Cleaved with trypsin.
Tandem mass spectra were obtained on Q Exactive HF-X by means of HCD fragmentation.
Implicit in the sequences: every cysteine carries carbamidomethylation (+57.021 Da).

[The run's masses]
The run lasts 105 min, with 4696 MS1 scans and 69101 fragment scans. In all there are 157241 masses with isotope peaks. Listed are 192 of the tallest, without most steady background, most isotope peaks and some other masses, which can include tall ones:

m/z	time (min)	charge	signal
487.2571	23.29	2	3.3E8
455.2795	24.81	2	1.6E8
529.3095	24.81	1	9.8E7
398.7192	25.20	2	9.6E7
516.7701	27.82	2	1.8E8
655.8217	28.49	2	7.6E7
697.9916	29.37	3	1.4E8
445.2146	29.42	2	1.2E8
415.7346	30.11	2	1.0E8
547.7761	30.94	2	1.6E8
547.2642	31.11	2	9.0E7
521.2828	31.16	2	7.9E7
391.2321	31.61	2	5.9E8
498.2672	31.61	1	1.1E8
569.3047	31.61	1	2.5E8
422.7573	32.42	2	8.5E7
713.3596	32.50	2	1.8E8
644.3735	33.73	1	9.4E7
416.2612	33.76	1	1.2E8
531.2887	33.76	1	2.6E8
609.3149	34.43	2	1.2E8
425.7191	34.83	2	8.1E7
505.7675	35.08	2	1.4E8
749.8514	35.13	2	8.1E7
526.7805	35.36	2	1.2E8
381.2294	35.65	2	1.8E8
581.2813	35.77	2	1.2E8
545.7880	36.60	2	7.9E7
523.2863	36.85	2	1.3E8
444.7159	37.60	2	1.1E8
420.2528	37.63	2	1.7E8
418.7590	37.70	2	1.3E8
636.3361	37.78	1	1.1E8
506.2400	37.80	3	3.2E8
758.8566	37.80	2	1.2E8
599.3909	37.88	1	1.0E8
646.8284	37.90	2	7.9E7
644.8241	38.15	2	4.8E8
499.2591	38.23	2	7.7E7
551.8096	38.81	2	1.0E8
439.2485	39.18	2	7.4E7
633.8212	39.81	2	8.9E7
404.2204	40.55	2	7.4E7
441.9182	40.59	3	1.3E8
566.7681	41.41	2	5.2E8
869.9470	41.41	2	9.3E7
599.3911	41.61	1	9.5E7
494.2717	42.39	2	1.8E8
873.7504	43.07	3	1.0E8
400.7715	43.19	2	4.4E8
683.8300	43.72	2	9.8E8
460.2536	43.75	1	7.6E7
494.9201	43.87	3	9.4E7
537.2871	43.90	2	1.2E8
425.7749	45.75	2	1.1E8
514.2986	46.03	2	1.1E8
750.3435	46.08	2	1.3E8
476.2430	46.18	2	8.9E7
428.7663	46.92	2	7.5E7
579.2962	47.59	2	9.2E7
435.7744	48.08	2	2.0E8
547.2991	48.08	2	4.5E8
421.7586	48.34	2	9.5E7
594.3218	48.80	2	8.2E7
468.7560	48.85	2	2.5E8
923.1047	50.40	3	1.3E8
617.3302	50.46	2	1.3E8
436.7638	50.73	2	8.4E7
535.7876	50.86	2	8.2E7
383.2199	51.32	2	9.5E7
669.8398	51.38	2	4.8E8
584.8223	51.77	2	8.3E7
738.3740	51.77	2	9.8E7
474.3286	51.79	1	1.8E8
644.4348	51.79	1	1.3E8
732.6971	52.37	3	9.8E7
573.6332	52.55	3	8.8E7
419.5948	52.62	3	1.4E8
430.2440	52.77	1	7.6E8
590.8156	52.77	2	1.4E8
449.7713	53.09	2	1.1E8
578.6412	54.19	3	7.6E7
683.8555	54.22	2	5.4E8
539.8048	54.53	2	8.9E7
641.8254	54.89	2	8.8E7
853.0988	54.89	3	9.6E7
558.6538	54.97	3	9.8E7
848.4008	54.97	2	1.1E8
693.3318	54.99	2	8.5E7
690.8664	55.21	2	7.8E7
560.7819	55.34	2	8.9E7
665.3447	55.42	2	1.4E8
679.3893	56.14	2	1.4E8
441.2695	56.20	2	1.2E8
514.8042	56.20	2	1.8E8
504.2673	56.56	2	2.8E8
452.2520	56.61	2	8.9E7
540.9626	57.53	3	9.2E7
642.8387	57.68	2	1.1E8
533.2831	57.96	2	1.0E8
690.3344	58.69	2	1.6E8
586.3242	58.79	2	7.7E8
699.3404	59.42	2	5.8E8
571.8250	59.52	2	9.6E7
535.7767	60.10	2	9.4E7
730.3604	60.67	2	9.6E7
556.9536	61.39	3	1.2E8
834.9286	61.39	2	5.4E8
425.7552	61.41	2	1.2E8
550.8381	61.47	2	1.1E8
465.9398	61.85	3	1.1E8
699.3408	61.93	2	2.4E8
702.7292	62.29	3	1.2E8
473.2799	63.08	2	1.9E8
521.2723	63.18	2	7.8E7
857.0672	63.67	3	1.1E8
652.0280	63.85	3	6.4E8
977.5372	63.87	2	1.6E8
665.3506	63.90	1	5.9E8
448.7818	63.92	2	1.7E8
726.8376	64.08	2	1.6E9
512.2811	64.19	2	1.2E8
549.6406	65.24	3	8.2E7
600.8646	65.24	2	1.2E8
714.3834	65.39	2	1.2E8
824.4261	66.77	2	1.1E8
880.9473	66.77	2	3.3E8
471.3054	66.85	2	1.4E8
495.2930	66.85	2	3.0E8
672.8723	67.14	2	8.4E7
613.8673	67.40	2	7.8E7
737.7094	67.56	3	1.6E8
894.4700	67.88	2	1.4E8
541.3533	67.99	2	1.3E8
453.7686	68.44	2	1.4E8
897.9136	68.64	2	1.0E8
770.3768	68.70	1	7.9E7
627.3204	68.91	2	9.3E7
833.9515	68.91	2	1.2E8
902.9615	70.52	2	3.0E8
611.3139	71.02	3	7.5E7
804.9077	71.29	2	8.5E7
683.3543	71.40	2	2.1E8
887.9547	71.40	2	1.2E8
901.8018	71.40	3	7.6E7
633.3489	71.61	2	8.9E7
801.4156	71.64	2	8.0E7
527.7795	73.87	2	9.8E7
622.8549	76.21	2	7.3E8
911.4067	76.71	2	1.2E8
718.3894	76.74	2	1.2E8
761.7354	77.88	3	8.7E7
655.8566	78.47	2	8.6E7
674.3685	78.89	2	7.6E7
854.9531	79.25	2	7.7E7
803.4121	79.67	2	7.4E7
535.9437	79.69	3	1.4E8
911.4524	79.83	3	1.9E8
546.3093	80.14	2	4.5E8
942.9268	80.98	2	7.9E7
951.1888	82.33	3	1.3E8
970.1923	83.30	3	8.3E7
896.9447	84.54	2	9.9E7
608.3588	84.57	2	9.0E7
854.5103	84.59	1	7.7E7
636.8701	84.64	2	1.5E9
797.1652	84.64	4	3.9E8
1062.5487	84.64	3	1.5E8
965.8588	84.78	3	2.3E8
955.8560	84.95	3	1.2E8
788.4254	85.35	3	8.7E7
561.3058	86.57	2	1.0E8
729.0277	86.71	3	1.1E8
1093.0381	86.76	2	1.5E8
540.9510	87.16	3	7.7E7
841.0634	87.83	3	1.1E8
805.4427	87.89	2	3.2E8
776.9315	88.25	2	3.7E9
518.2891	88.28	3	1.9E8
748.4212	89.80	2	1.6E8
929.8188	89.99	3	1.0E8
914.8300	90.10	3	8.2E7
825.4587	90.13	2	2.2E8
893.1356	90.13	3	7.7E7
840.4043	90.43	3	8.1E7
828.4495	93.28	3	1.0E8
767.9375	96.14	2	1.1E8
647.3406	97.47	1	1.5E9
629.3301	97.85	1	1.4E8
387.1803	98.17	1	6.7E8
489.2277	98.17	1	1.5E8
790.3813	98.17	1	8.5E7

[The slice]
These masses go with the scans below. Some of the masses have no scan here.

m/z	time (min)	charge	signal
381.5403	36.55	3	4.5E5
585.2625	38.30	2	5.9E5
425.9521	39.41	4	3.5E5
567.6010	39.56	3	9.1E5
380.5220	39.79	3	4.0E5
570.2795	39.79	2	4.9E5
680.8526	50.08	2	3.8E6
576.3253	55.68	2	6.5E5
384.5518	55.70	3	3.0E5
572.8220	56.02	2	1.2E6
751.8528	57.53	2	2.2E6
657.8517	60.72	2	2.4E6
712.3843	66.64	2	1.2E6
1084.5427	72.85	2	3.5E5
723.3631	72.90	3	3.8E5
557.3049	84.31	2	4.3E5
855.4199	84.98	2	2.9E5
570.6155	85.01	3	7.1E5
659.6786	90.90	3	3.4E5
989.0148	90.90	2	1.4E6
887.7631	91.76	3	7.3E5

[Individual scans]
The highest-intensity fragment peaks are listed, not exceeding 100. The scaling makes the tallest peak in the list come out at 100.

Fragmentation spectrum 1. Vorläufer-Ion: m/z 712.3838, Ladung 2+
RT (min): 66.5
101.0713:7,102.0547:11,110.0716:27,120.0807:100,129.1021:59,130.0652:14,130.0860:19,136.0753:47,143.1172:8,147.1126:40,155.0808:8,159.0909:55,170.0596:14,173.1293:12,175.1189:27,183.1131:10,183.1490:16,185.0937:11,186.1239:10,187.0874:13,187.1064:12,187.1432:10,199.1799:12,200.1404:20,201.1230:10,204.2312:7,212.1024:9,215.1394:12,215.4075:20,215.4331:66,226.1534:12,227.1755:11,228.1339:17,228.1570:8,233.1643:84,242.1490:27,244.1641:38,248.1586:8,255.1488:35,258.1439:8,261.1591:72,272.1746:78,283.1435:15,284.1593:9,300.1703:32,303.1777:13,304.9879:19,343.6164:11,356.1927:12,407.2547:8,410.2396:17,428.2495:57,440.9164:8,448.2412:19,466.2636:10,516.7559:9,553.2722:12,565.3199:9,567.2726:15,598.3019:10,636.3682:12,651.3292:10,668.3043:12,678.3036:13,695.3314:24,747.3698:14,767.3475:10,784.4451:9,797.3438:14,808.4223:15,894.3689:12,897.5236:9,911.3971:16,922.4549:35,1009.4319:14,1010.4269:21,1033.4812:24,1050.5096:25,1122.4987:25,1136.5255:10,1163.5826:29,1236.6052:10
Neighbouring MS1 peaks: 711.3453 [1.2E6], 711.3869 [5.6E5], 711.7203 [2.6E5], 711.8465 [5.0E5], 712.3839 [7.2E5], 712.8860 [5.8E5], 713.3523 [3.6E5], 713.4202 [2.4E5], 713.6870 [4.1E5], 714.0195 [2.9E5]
Putative IDs:
- FLIQNIQQYEK - very strong, 99%
Peak annotations: Imm-Q 101.0713, Imm-E 102.0547, Imm-F 120.0807, y1-H2O 129.1021, y1-NH3 130.0860, Imm-Y 136.0753, y1 147.1126, a2 233.1643, y2-H2O 258.1439, b2 261.1591, int. IQN 356.1927, y8-H2O^2 516.7559, y4 567.2726, y5-NH3 678.3036, y5 695.3314, y6 808.4223, y7 922.4549, y8-NH3 1033.4812, y8 1050.5096, y9 1163.5826

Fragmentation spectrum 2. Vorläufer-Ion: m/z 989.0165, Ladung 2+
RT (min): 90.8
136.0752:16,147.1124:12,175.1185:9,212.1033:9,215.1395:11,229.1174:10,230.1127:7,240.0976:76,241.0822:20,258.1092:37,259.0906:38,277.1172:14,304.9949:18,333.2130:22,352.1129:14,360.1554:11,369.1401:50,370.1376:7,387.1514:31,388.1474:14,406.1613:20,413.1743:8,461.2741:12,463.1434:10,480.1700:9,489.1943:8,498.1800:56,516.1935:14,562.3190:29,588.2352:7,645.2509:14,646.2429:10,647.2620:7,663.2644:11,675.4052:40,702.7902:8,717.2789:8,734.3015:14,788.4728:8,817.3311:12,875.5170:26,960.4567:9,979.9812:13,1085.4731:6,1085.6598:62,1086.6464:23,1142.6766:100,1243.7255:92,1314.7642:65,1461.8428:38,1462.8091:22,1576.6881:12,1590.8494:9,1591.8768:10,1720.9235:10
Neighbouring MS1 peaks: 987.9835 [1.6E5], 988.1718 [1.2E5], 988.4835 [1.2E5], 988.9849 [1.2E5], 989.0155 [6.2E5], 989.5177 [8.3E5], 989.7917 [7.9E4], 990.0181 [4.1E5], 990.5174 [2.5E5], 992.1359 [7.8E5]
Putative IDs:
- EQEEFATGPLSILTQSVK - very strong, 99%
Peak annotations: y1 147.1124, int. LT 215.1395, a2 230.1127, b2-H2O 240.0976, b2-NH3 241.0822, b2 258.1092, int. EE 259.0906, int. EF 277.1172, y3 333.2130, b3-H2O 369.1401, b3 387.1514, int. EEF-H2O 388.1474, int. EEF 406.1613, y4 461.2741, b4-H2O 498.1800, b4 516.1935, y5 562.3190, b5-H2O 645.2509, b5-NH3 646.2429, b5 663.2644, y6 675.4052, b6-NH3 717.2789, b6 734.3015, b7-H2O 817.3311, y8 875.5170, b10-NH3 1085.4731, y10 1085.6598, y11 1142.6766, y12 1243.7255, y13 1314.7642, y14 1461.8428, y15 1590.8494

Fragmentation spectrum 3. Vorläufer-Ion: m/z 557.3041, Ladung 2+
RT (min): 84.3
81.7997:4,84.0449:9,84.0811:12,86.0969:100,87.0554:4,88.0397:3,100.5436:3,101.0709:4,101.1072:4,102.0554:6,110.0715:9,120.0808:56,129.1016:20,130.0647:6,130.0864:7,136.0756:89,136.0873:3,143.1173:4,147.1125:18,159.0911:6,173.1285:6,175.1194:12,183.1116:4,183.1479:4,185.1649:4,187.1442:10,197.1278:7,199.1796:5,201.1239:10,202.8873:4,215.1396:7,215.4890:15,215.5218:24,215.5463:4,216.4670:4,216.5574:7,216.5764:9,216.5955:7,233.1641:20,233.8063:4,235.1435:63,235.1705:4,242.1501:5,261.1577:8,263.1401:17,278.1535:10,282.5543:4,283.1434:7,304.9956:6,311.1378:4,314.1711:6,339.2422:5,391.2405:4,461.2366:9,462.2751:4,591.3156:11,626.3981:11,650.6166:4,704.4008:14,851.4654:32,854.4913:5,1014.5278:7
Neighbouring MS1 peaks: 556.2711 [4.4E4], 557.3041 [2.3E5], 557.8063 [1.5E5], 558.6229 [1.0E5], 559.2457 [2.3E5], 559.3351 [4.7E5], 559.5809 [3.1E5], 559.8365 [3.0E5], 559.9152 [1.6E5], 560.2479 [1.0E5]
Putative IDs:
- VYFLEALMK - strong, 95%
Peak annotations: Imm-E-H2O 84.0449, Imm-K-NH3 84.0811, Imm-L/I 86.0969, Imm-K 101.1072, Imm-E 102.0554, Imm-F 120.0808, y1-H2O 129.1016, y1-NH3 130.0864, Imm-Y 136.0756, y1 147.1125, int. FL-CO 233.1641, a2 235.1435, int. FL 261.1577, b2 263.1401, y2 278.1535, int. YF-CO 283.1434, int. YF 311.1378, int. LEA 314.1711, y3 391.2405, int. FLEA 461.2366, y4 462.2751, y5 591.3156, y6 704.4008, y7 851.4654, y8 1014.5278

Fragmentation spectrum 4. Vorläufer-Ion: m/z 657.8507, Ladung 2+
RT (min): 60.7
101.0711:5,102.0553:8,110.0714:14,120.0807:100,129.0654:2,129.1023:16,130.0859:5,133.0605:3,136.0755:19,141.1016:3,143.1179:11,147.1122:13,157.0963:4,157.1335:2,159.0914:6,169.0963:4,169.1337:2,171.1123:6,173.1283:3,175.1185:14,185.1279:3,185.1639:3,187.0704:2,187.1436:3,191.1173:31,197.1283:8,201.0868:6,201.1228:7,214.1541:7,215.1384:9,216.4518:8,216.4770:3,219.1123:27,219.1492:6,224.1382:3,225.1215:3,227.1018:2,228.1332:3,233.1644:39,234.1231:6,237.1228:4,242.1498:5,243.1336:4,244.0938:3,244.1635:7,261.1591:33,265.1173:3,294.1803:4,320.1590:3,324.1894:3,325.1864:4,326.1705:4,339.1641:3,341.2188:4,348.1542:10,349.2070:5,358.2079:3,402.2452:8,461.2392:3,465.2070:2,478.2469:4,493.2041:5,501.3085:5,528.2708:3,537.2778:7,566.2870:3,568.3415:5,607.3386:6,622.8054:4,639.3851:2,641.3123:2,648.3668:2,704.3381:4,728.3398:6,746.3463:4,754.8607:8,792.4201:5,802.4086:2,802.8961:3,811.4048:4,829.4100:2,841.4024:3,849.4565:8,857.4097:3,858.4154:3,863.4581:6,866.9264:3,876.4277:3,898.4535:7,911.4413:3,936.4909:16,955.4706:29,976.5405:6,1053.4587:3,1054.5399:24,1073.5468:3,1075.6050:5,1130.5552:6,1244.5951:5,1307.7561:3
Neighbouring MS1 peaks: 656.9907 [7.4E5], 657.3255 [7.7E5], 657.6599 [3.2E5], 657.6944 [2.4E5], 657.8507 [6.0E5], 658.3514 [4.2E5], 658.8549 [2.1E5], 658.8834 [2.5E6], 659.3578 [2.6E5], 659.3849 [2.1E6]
Putative IDs:
- IFVGGLSYETTK - very strong, 99%
Peak annotations: Imm-E 102.0553, Imm-F 120.0807, y1-H2O 129.1023, y1-NH3 130.0859, Imm-Y 136.0755, y1 147.1122, int. GGL 228.1332, a2 233.1644, b2 261.1591, y3 349.2070, y4 478.2469, y5 641.3123, y6 728.3398, y8 898.4535, y9 955.4706, y10 1054.5399

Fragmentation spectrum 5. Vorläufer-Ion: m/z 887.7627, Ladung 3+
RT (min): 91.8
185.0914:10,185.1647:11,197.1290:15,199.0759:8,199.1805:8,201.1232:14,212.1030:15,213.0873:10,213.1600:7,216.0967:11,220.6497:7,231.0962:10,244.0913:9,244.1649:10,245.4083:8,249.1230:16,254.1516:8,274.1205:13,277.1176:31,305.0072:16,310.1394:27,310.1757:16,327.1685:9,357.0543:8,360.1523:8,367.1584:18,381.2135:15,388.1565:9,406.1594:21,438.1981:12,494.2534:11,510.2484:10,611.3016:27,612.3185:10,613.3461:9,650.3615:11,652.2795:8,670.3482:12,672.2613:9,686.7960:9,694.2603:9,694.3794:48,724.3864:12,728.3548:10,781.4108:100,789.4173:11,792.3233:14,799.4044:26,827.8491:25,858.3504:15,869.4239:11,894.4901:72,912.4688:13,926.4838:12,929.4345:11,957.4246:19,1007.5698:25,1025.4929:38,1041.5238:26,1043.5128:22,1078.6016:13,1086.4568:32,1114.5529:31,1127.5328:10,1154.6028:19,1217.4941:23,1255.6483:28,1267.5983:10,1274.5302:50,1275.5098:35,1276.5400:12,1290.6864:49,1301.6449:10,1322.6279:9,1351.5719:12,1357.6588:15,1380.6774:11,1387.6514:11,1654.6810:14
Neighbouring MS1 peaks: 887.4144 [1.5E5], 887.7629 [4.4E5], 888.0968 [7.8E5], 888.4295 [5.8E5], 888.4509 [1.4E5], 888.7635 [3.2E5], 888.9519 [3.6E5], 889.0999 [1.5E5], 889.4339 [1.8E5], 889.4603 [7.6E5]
Putative IDs:
- SSSWWSHVEMGPPDAILGITEAYK - very strong, 99%
Peak annotations: int. PD-CO 185.0914, int. PD 213.0873, int. TE 231.0962, b3-H2O 244.0913, int. PPD 310.1394, y2 310.1757, int. GPPD 367.1584, y3 381.2135, y4 510.2484, y5 611.3016, y13^2 694.3794, y6 724.3864, y7 781.4108, b14^2 792.3233, b15^2 827.8491, b7 858.3504, y8 894.4901, b8 957.4246, y9 1007.5698, y10 1078.6016, b9 1086.4568, b10 1217.4941, b11 1274.5302, y12 1290.6864, b15 1654.6810

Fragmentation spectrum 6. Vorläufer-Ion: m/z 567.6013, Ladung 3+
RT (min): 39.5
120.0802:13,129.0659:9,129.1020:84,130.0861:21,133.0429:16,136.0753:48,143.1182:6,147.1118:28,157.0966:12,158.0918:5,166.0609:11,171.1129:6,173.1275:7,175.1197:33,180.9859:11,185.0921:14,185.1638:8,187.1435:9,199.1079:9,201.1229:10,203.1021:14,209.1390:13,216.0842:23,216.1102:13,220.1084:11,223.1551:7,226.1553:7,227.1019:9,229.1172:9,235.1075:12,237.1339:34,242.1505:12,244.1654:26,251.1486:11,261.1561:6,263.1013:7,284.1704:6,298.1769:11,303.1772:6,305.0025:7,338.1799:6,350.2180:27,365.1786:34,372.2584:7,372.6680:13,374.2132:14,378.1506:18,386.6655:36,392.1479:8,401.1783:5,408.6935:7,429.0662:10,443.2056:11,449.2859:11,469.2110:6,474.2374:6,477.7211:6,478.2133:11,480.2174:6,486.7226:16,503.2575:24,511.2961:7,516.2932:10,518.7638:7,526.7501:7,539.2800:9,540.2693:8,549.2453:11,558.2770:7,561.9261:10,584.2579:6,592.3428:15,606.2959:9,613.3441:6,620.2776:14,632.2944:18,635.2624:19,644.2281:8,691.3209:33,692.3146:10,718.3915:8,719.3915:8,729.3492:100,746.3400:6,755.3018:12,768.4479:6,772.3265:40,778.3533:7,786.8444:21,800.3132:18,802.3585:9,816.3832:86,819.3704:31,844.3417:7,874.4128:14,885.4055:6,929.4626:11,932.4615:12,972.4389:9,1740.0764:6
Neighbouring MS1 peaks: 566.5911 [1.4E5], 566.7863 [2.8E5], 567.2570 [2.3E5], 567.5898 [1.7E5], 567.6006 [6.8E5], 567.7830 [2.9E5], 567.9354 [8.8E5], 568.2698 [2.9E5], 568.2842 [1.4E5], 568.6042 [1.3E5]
Putative IDs:
- KDEFDHLSPEEAQR - very strong, 99%
Peak annotations: Imm-F 120.0802, y1-NH3 158.0918, y1 175.1197, b2-NH3 227.1019, int. LSP 298.1769, y2 303.1772, int. HLS 338.1799, y6^2 365.1786, y3 374.2132, b6-NH3^2 378.1506, b6^2 386.6655, y7^2 408.6935, b7^2 443.2056, b8-H2O^2 477.7211, b8-NH3^2 478.2133, b8^2 486.7226, y4 503.2575, parent-NH3^3 561.9261, y5 632.2944, b5 635.2624, y6 729.3492, b6-NH3 755.3018, b6 772.3265, y13^2 786.8444, y7 816.3832, b7 885.4055, y8 929.4626, b8 972.4389

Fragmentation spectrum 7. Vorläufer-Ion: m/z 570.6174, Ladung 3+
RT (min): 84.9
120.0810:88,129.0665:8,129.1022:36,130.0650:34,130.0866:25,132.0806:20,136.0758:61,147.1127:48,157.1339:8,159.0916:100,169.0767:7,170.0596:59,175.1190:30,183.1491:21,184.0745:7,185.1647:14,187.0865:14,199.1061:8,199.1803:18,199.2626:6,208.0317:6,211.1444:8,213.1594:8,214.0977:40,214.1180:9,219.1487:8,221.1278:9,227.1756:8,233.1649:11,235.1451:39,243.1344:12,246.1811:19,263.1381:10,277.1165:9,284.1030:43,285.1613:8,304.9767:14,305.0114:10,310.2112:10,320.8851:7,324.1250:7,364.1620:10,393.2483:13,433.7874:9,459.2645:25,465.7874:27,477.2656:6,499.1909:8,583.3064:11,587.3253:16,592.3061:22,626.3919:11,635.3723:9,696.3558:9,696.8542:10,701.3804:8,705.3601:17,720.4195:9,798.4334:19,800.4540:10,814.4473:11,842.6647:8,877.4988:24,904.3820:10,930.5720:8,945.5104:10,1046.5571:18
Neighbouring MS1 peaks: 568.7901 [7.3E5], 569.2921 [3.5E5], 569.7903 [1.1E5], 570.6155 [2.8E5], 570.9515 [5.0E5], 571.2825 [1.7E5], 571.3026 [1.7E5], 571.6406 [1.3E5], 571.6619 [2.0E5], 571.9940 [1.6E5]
Putative IDs:
- WNPEHTFYEIFVK - very strong, 99%
Peak annotations: Imm-F 120.0810, y1-H2O 129.1022, y1-NH3 130.0866, Imm-Y 136.0758, y1 147.1127, Imm-W 159.0916, int. EI 243.1344, y2 246.1811, b2-NH3 284.1030, int. PEH 364.1620, y3 393.2483, y9-H2O^2 583.3064, y9^2 592.3061, y5 635.3723, y11-H2O^2 696.3558, y11-NH3^2 696.8542, y11^2 705.3601, y6 798.4334, y7 945.5104, y8 1046.5571

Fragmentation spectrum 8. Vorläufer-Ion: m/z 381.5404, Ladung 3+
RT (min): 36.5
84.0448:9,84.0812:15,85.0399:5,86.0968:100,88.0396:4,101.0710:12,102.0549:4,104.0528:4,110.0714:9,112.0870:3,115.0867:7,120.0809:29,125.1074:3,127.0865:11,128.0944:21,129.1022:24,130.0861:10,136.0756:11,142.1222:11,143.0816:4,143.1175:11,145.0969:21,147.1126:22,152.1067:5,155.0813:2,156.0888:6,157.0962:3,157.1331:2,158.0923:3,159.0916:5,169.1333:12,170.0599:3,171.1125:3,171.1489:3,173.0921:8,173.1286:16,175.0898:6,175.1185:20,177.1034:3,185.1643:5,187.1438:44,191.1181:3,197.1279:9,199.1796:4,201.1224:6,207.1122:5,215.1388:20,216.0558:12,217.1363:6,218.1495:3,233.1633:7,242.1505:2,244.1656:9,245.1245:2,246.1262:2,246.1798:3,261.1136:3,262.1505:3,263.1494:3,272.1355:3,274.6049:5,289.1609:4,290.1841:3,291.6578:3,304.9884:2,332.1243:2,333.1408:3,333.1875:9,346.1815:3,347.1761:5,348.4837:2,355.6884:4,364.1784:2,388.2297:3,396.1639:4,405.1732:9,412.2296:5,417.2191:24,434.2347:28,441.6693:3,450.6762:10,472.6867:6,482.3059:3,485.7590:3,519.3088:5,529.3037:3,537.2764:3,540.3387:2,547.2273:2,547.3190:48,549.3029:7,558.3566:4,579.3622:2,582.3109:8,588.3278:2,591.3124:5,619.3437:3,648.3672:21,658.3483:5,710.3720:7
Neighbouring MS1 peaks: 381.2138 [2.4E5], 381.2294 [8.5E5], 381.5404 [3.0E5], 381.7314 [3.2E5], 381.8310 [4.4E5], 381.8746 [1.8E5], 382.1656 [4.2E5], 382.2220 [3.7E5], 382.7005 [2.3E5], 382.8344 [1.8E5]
Putative IDs:
- TAFLQGHVNR - very strong, 99%
Peak annotations: Imm-Q-NH3 84.0448, Imm-L/I 86.0968, Imm-Q 101.0710, Imm-H 110.0714, Imm-R-NH3 112.0870, Imm-F 120.0809, a2 145.0969, b2-H2O 155.0813, y1-NH3 158.0923, b2 173.0921, y1 175.1185, y4^2 263.1494, y2-NH3 272.1355, y2 289.1609, y5^2 291.6578, y6-NH3^2 347.1761, y6^2 355.6884, y3 388.2297, y7^2 412.2296, y8^2 485.7590, y5 582.3109, y6 710.3720

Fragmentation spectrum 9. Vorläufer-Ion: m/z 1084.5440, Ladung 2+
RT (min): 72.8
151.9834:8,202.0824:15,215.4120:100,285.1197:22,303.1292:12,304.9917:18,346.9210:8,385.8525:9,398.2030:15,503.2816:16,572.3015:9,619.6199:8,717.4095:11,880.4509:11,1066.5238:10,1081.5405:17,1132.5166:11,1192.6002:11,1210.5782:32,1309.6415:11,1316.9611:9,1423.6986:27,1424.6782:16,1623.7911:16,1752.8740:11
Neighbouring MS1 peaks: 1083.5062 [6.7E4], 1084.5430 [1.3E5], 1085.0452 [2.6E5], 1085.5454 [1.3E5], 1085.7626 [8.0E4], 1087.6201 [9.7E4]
Putative IDs:
- NSTLESVNIESNYLTGEGIK - strong, 90%
Peak annotations: b2 202.0824, b3-H2O 285.1197, b3 303.1292, b4-H2O 398.2030, y5 503.2816, y7 717.4095, y10 1081.5405, y11-H2O 1192.6002, y11 1210.5782, y15 1623.7911, y16 1752.8740

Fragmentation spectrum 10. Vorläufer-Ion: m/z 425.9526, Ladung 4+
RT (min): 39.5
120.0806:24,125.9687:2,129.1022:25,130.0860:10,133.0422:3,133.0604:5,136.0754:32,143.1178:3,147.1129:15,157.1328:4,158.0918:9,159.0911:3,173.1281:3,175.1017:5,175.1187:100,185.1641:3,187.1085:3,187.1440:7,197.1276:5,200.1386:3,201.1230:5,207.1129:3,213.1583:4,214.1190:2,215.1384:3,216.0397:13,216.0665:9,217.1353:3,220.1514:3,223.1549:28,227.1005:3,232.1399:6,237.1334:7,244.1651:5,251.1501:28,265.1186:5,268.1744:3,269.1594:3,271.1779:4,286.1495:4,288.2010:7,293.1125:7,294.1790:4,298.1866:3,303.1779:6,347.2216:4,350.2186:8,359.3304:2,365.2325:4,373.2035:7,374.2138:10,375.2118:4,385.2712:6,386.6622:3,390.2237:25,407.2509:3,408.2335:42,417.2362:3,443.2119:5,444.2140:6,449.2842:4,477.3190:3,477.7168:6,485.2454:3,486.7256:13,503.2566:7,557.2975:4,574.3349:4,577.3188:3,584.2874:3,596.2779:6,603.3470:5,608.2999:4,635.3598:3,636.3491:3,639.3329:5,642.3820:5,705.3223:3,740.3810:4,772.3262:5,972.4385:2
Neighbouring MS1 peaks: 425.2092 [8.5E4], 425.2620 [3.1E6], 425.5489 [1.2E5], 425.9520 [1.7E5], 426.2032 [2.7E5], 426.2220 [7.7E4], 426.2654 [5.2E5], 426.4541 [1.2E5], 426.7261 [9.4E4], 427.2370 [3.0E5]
Same neutral mass as scan 6, in a different charge state and at about the same time. Recurring here: scan 6's b6^2, b7^2, b8, b8^2, y1, y2, y3 and y4.
Putative IDs:
- KDEFDHLSPEEAQR - very strong, 99%
Peak annotations: Imm-F 120.0806, y1-NH3 158.0918, y1 175.1187, b2-NH3 227.1005, y2-NH3 286.1495, y2 303.1779, y3 374.2138, b6^2 386.6622, b7^2 443.2119, b8-H2O^2 477.7168, y4-H2O 485.2454, b8^2 486.7256, y4 503.2566, b6 772.3262, b8 972.4385

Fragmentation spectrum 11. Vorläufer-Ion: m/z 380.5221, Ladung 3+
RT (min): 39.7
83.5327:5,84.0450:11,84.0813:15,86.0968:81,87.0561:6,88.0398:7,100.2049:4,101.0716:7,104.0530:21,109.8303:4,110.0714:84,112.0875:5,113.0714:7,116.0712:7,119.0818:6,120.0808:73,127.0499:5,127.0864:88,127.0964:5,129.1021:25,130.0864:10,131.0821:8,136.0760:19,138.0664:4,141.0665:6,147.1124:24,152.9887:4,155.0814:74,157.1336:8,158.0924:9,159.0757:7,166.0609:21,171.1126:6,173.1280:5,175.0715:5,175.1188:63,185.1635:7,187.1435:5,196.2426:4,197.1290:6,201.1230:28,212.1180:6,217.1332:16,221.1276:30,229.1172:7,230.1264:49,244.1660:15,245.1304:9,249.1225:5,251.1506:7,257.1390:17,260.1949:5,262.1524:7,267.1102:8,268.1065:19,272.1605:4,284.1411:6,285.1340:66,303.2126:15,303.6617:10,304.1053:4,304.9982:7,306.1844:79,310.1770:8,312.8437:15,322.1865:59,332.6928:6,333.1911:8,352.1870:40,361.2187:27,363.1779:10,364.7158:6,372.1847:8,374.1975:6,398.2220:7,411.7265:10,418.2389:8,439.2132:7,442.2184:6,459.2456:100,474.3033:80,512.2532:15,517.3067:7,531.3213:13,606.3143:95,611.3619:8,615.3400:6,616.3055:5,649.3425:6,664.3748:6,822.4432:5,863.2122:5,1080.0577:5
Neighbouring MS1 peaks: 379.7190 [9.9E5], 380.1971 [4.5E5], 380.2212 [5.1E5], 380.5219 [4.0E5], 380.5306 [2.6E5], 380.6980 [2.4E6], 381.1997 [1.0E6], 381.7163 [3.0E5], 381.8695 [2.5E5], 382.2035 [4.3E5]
Putative IDs:
- EGMSAFVDKR - strong, 90%
Peak annotations: Imm-E-H2O 84.0450, Imm-K-NH3 84.0813, Imm-D 88.0398, Imm-M 104.0530, Imm-R-NH3 112.0875, Imm-F 120.0808, y1-NH3 158.0924, a2 159.0757, y1 175.1188, y2 303.2126, y5^2 332.6928, y7^2 411.7265, y3 418.2389, y4 517.3067, y5 664.3748, y7 822.4432

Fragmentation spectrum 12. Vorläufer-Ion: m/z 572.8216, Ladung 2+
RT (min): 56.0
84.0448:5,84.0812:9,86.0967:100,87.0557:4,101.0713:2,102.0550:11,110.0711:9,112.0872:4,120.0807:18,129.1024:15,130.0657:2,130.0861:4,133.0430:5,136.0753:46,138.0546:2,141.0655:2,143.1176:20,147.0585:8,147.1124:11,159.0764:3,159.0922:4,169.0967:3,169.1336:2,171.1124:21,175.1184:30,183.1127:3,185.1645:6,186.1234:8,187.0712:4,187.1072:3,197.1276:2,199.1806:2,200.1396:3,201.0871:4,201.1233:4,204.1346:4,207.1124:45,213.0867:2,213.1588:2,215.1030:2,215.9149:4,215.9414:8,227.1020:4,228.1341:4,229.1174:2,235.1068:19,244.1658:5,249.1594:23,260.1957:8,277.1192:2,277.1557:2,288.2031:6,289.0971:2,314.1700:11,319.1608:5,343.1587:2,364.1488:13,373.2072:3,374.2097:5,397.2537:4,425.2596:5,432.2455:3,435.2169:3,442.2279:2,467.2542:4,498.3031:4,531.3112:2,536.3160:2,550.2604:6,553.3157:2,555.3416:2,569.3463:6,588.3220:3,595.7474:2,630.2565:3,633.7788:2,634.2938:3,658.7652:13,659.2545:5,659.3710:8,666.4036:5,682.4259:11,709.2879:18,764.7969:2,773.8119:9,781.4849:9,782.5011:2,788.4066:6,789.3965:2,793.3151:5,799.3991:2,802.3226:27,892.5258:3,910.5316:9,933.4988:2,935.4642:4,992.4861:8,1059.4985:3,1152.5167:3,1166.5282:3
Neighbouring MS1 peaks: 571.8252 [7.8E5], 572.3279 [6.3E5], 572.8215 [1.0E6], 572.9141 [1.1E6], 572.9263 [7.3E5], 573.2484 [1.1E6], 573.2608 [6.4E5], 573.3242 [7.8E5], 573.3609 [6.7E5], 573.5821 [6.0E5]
Putative IDs: none found

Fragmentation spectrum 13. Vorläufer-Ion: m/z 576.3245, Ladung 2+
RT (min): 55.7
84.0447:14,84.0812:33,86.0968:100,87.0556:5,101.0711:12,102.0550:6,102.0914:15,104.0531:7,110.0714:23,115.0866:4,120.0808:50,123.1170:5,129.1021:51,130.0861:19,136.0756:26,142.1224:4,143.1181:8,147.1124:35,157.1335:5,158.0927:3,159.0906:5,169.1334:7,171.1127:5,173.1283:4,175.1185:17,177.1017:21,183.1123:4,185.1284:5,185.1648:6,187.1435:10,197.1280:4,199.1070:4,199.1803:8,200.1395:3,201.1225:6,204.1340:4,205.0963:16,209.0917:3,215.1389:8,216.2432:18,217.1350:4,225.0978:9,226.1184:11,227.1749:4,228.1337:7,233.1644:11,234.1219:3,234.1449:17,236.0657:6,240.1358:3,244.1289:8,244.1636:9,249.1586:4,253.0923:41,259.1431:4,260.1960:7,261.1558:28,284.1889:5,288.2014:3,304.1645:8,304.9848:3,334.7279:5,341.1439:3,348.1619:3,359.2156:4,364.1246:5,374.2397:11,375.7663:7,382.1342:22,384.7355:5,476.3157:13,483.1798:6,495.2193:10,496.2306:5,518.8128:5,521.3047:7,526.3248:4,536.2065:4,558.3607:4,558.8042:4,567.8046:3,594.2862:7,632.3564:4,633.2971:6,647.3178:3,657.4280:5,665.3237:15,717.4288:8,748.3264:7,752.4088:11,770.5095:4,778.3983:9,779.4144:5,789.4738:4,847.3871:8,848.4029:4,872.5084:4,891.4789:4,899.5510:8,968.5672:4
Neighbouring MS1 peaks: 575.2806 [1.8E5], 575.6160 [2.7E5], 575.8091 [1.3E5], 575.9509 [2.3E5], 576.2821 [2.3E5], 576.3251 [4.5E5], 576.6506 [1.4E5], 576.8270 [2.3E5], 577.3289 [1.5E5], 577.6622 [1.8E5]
Putative IDs:
- DHELVALINK - very strong, 99%
Peak annotations: Imm-E-H2O 84.0447, Imm-K-NH3 84.0812, Imm-L/I 86.0968, Imm-N 87.0556, Imm-E 102.0550, Imm-H 110.0714, y1-H2O 129.1021, y1-NH3 130.0861, y1 147.1124, a2 225.0978, y2-NH3 244.1289, b2 253.0923, y2 261.1558, b3-H2O 364.1246, y3 374.2397, b3 382.1342, b4 495.2193, y9^2 518.8128, y5 558.3607, parent-NH3^2 567.8046, b5 594.2862, b6-H2O 647.3178, y6 657.4280, b6 665.3237, y7 770.5095, b7 778.3983, b8 891.4789, y8 899.5510

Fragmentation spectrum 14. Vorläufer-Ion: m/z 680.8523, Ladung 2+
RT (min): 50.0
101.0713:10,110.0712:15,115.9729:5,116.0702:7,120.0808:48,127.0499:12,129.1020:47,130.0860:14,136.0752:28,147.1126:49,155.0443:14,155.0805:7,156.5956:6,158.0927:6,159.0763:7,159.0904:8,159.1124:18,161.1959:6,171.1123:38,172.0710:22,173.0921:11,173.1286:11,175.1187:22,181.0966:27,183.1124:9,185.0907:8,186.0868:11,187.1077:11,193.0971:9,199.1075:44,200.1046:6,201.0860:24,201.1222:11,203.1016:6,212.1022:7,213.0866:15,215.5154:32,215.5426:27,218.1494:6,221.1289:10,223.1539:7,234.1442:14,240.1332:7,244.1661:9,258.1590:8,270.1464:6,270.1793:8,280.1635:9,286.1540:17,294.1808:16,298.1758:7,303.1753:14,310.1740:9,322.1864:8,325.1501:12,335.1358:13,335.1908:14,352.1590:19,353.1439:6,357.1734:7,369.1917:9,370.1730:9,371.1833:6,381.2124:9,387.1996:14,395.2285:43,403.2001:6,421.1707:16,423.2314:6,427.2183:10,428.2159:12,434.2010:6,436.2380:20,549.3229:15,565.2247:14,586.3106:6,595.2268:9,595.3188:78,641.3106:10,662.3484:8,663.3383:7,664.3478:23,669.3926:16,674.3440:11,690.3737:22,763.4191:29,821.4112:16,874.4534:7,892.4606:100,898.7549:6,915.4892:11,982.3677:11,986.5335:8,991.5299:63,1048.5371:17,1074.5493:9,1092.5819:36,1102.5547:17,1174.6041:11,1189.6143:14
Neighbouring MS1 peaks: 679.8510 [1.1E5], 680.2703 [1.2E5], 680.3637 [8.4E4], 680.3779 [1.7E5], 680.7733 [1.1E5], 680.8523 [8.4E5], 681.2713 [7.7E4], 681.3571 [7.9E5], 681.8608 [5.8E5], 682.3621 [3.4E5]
Putative IDs:
- GNPTVEVDLTTSK - very strong, 99%
Peak annotations: y1-H2O 129.1020, y1-NH3 130.0860, y1 147.1126, b2-NH3 155.0443, b2 172.0710, y2 234.1442, int. PTV-H2O 280.1635, int. PTV 298.1758, y3 335.1908, b4-H2O 352.1590, b4-NH3 353.1439, b4 370.1730, int. PTVE 427.2183, y4 436.2380, y5 549.3229, y11-H2O^2 586.3106, y11^2 595.3188, int. PTVEVD 641.3106, y6 664.3478, y7 763.4191, y8-H2O 874.4534, y8 892.4606, y9 991.5299, y10 1092.5819

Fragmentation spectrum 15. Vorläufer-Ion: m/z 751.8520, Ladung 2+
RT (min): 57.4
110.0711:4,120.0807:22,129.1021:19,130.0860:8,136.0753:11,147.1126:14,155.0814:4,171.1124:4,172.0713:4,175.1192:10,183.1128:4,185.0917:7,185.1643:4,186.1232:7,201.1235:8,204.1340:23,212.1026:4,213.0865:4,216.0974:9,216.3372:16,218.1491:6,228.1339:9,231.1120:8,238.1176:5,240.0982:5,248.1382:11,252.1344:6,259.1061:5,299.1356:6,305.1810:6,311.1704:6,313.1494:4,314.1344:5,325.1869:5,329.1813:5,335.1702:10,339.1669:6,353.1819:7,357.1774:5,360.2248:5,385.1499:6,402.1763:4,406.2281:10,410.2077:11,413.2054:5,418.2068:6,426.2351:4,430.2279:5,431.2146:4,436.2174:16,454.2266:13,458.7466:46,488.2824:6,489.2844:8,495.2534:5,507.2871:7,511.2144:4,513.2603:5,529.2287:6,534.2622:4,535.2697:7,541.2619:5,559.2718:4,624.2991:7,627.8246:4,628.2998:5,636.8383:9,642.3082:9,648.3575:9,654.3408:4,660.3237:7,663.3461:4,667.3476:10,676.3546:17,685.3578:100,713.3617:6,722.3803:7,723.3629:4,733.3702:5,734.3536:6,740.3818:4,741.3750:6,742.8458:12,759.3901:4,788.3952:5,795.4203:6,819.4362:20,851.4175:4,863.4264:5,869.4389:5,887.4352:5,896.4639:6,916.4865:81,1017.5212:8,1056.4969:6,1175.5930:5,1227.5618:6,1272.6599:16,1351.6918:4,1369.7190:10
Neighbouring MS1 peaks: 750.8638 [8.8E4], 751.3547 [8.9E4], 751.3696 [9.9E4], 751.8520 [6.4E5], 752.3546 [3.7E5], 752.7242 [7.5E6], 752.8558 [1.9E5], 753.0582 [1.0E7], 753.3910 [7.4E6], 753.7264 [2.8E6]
Putative IDs:
- QFGNCTFLETSAK - very strong, 99%
Peak annotations: Imm-F 120.0807, y1-H2O 129.1021, y1-NH3 130.0860, y1 147.1126, y2-NH3 201.1235, y2 218.1491, a2 248.1382, b2-NH3 259.1061, y3 305.1810, y4 406.2281, y5 535.2697, y6 648.3575, parent-H2O^2 742.8458, y7 795.4203, y8 896.4639, y9 1056.4969, y11 1227.5618

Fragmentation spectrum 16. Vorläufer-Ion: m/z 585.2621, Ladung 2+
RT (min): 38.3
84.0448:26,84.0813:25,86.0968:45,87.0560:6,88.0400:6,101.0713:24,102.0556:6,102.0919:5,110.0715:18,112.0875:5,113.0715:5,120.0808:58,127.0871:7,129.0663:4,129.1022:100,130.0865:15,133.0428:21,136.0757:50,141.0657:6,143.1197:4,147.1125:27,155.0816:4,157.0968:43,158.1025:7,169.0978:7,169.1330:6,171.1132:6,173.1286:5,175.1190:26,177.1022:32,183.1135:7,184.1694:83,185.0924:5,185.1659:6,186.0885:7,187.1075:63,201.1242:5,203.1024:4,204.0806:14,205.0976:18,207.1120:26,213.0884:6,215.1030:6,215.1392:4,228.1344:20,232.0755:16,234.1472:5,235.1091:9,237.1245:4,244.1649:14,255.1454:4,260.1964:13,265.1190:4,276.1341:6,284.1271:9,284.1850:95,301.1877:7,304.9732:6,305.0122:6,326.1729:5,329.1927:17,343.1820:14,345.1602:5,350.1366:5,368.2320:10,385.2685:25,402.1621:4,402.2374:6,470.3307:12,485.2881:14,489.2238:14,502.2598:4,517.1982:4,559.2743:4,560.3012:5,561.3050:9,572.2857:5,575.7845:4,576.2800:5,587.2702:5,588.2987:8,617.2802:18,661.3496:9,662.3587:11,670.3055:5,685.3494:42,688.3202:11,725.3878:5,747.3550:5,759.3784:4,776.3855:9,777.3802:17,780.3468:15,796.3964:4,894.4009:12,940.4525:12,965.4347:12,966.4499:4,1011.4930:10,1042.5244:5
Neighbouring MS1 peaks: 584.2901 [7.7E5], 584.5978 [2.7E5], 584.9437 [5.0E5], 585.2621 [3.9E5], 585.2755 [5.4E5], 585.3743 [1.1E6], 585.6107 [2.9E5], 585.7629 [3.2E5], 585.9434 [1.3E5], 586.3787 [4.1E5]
Putative IDs:
- GFANYQCPGR - very strong, 99%
Peak annotations: Imm-Q-NH3 84.0448, Imm-N 87.0560, Imm-Q 101.0713, Imm-R-NH3 112.0875, Imm-F 120.0808, Imm-C(cam) 133.0428, Imm-Y 136.0757, y1 175.1190, a2 177.1022, b2 205.0976, b3 276.1341, y3 329.1927, y4 489.2238, y5 617.2802, y6 780.3468, y8 965.4347

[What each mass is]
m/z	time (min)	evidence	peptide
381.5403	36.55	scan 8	TAFLQGHVNR
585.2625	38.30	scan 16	GFANYQCPGR
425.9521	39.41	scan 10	KDEFDHLSPEEAQR
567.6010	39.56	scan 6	KDEFDHLSPEEAQR
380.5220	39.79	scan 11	EGMSAFVDKR
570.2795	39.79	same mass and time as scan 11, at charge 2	EGMSAFVDKR
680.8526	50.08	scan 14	GNPTVEVDLTTSK
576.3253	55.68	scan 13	DHELVALINK
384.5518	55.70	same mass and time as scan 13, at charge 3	DHELVALINK
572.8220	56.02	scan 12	unassigned
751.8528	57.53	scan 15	QFGNCTFLETSAK
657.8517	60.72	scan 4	IFVGGLSYETTK
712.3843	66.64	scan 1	FLIQNIQQYEK
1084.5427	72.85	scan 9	NSTLESVNIESNYLTGEGIK
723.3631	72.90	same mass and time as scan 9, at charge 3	NSTLESVNIESNYLTGEGIK
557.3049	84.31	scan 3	VYFLEALMK
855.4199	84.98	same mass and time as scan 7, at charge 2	WNPEHTFYEIFVK
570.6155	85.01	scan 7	WNPEHTFYEIFVK
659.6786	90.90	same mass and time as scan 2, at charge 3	EQEEFATGPLSILTQSVK
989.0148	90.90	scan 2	EQEEFATGPLSILTQSVK
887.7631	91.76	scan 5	SSSWWSHVEMGPPDAILGITEAYK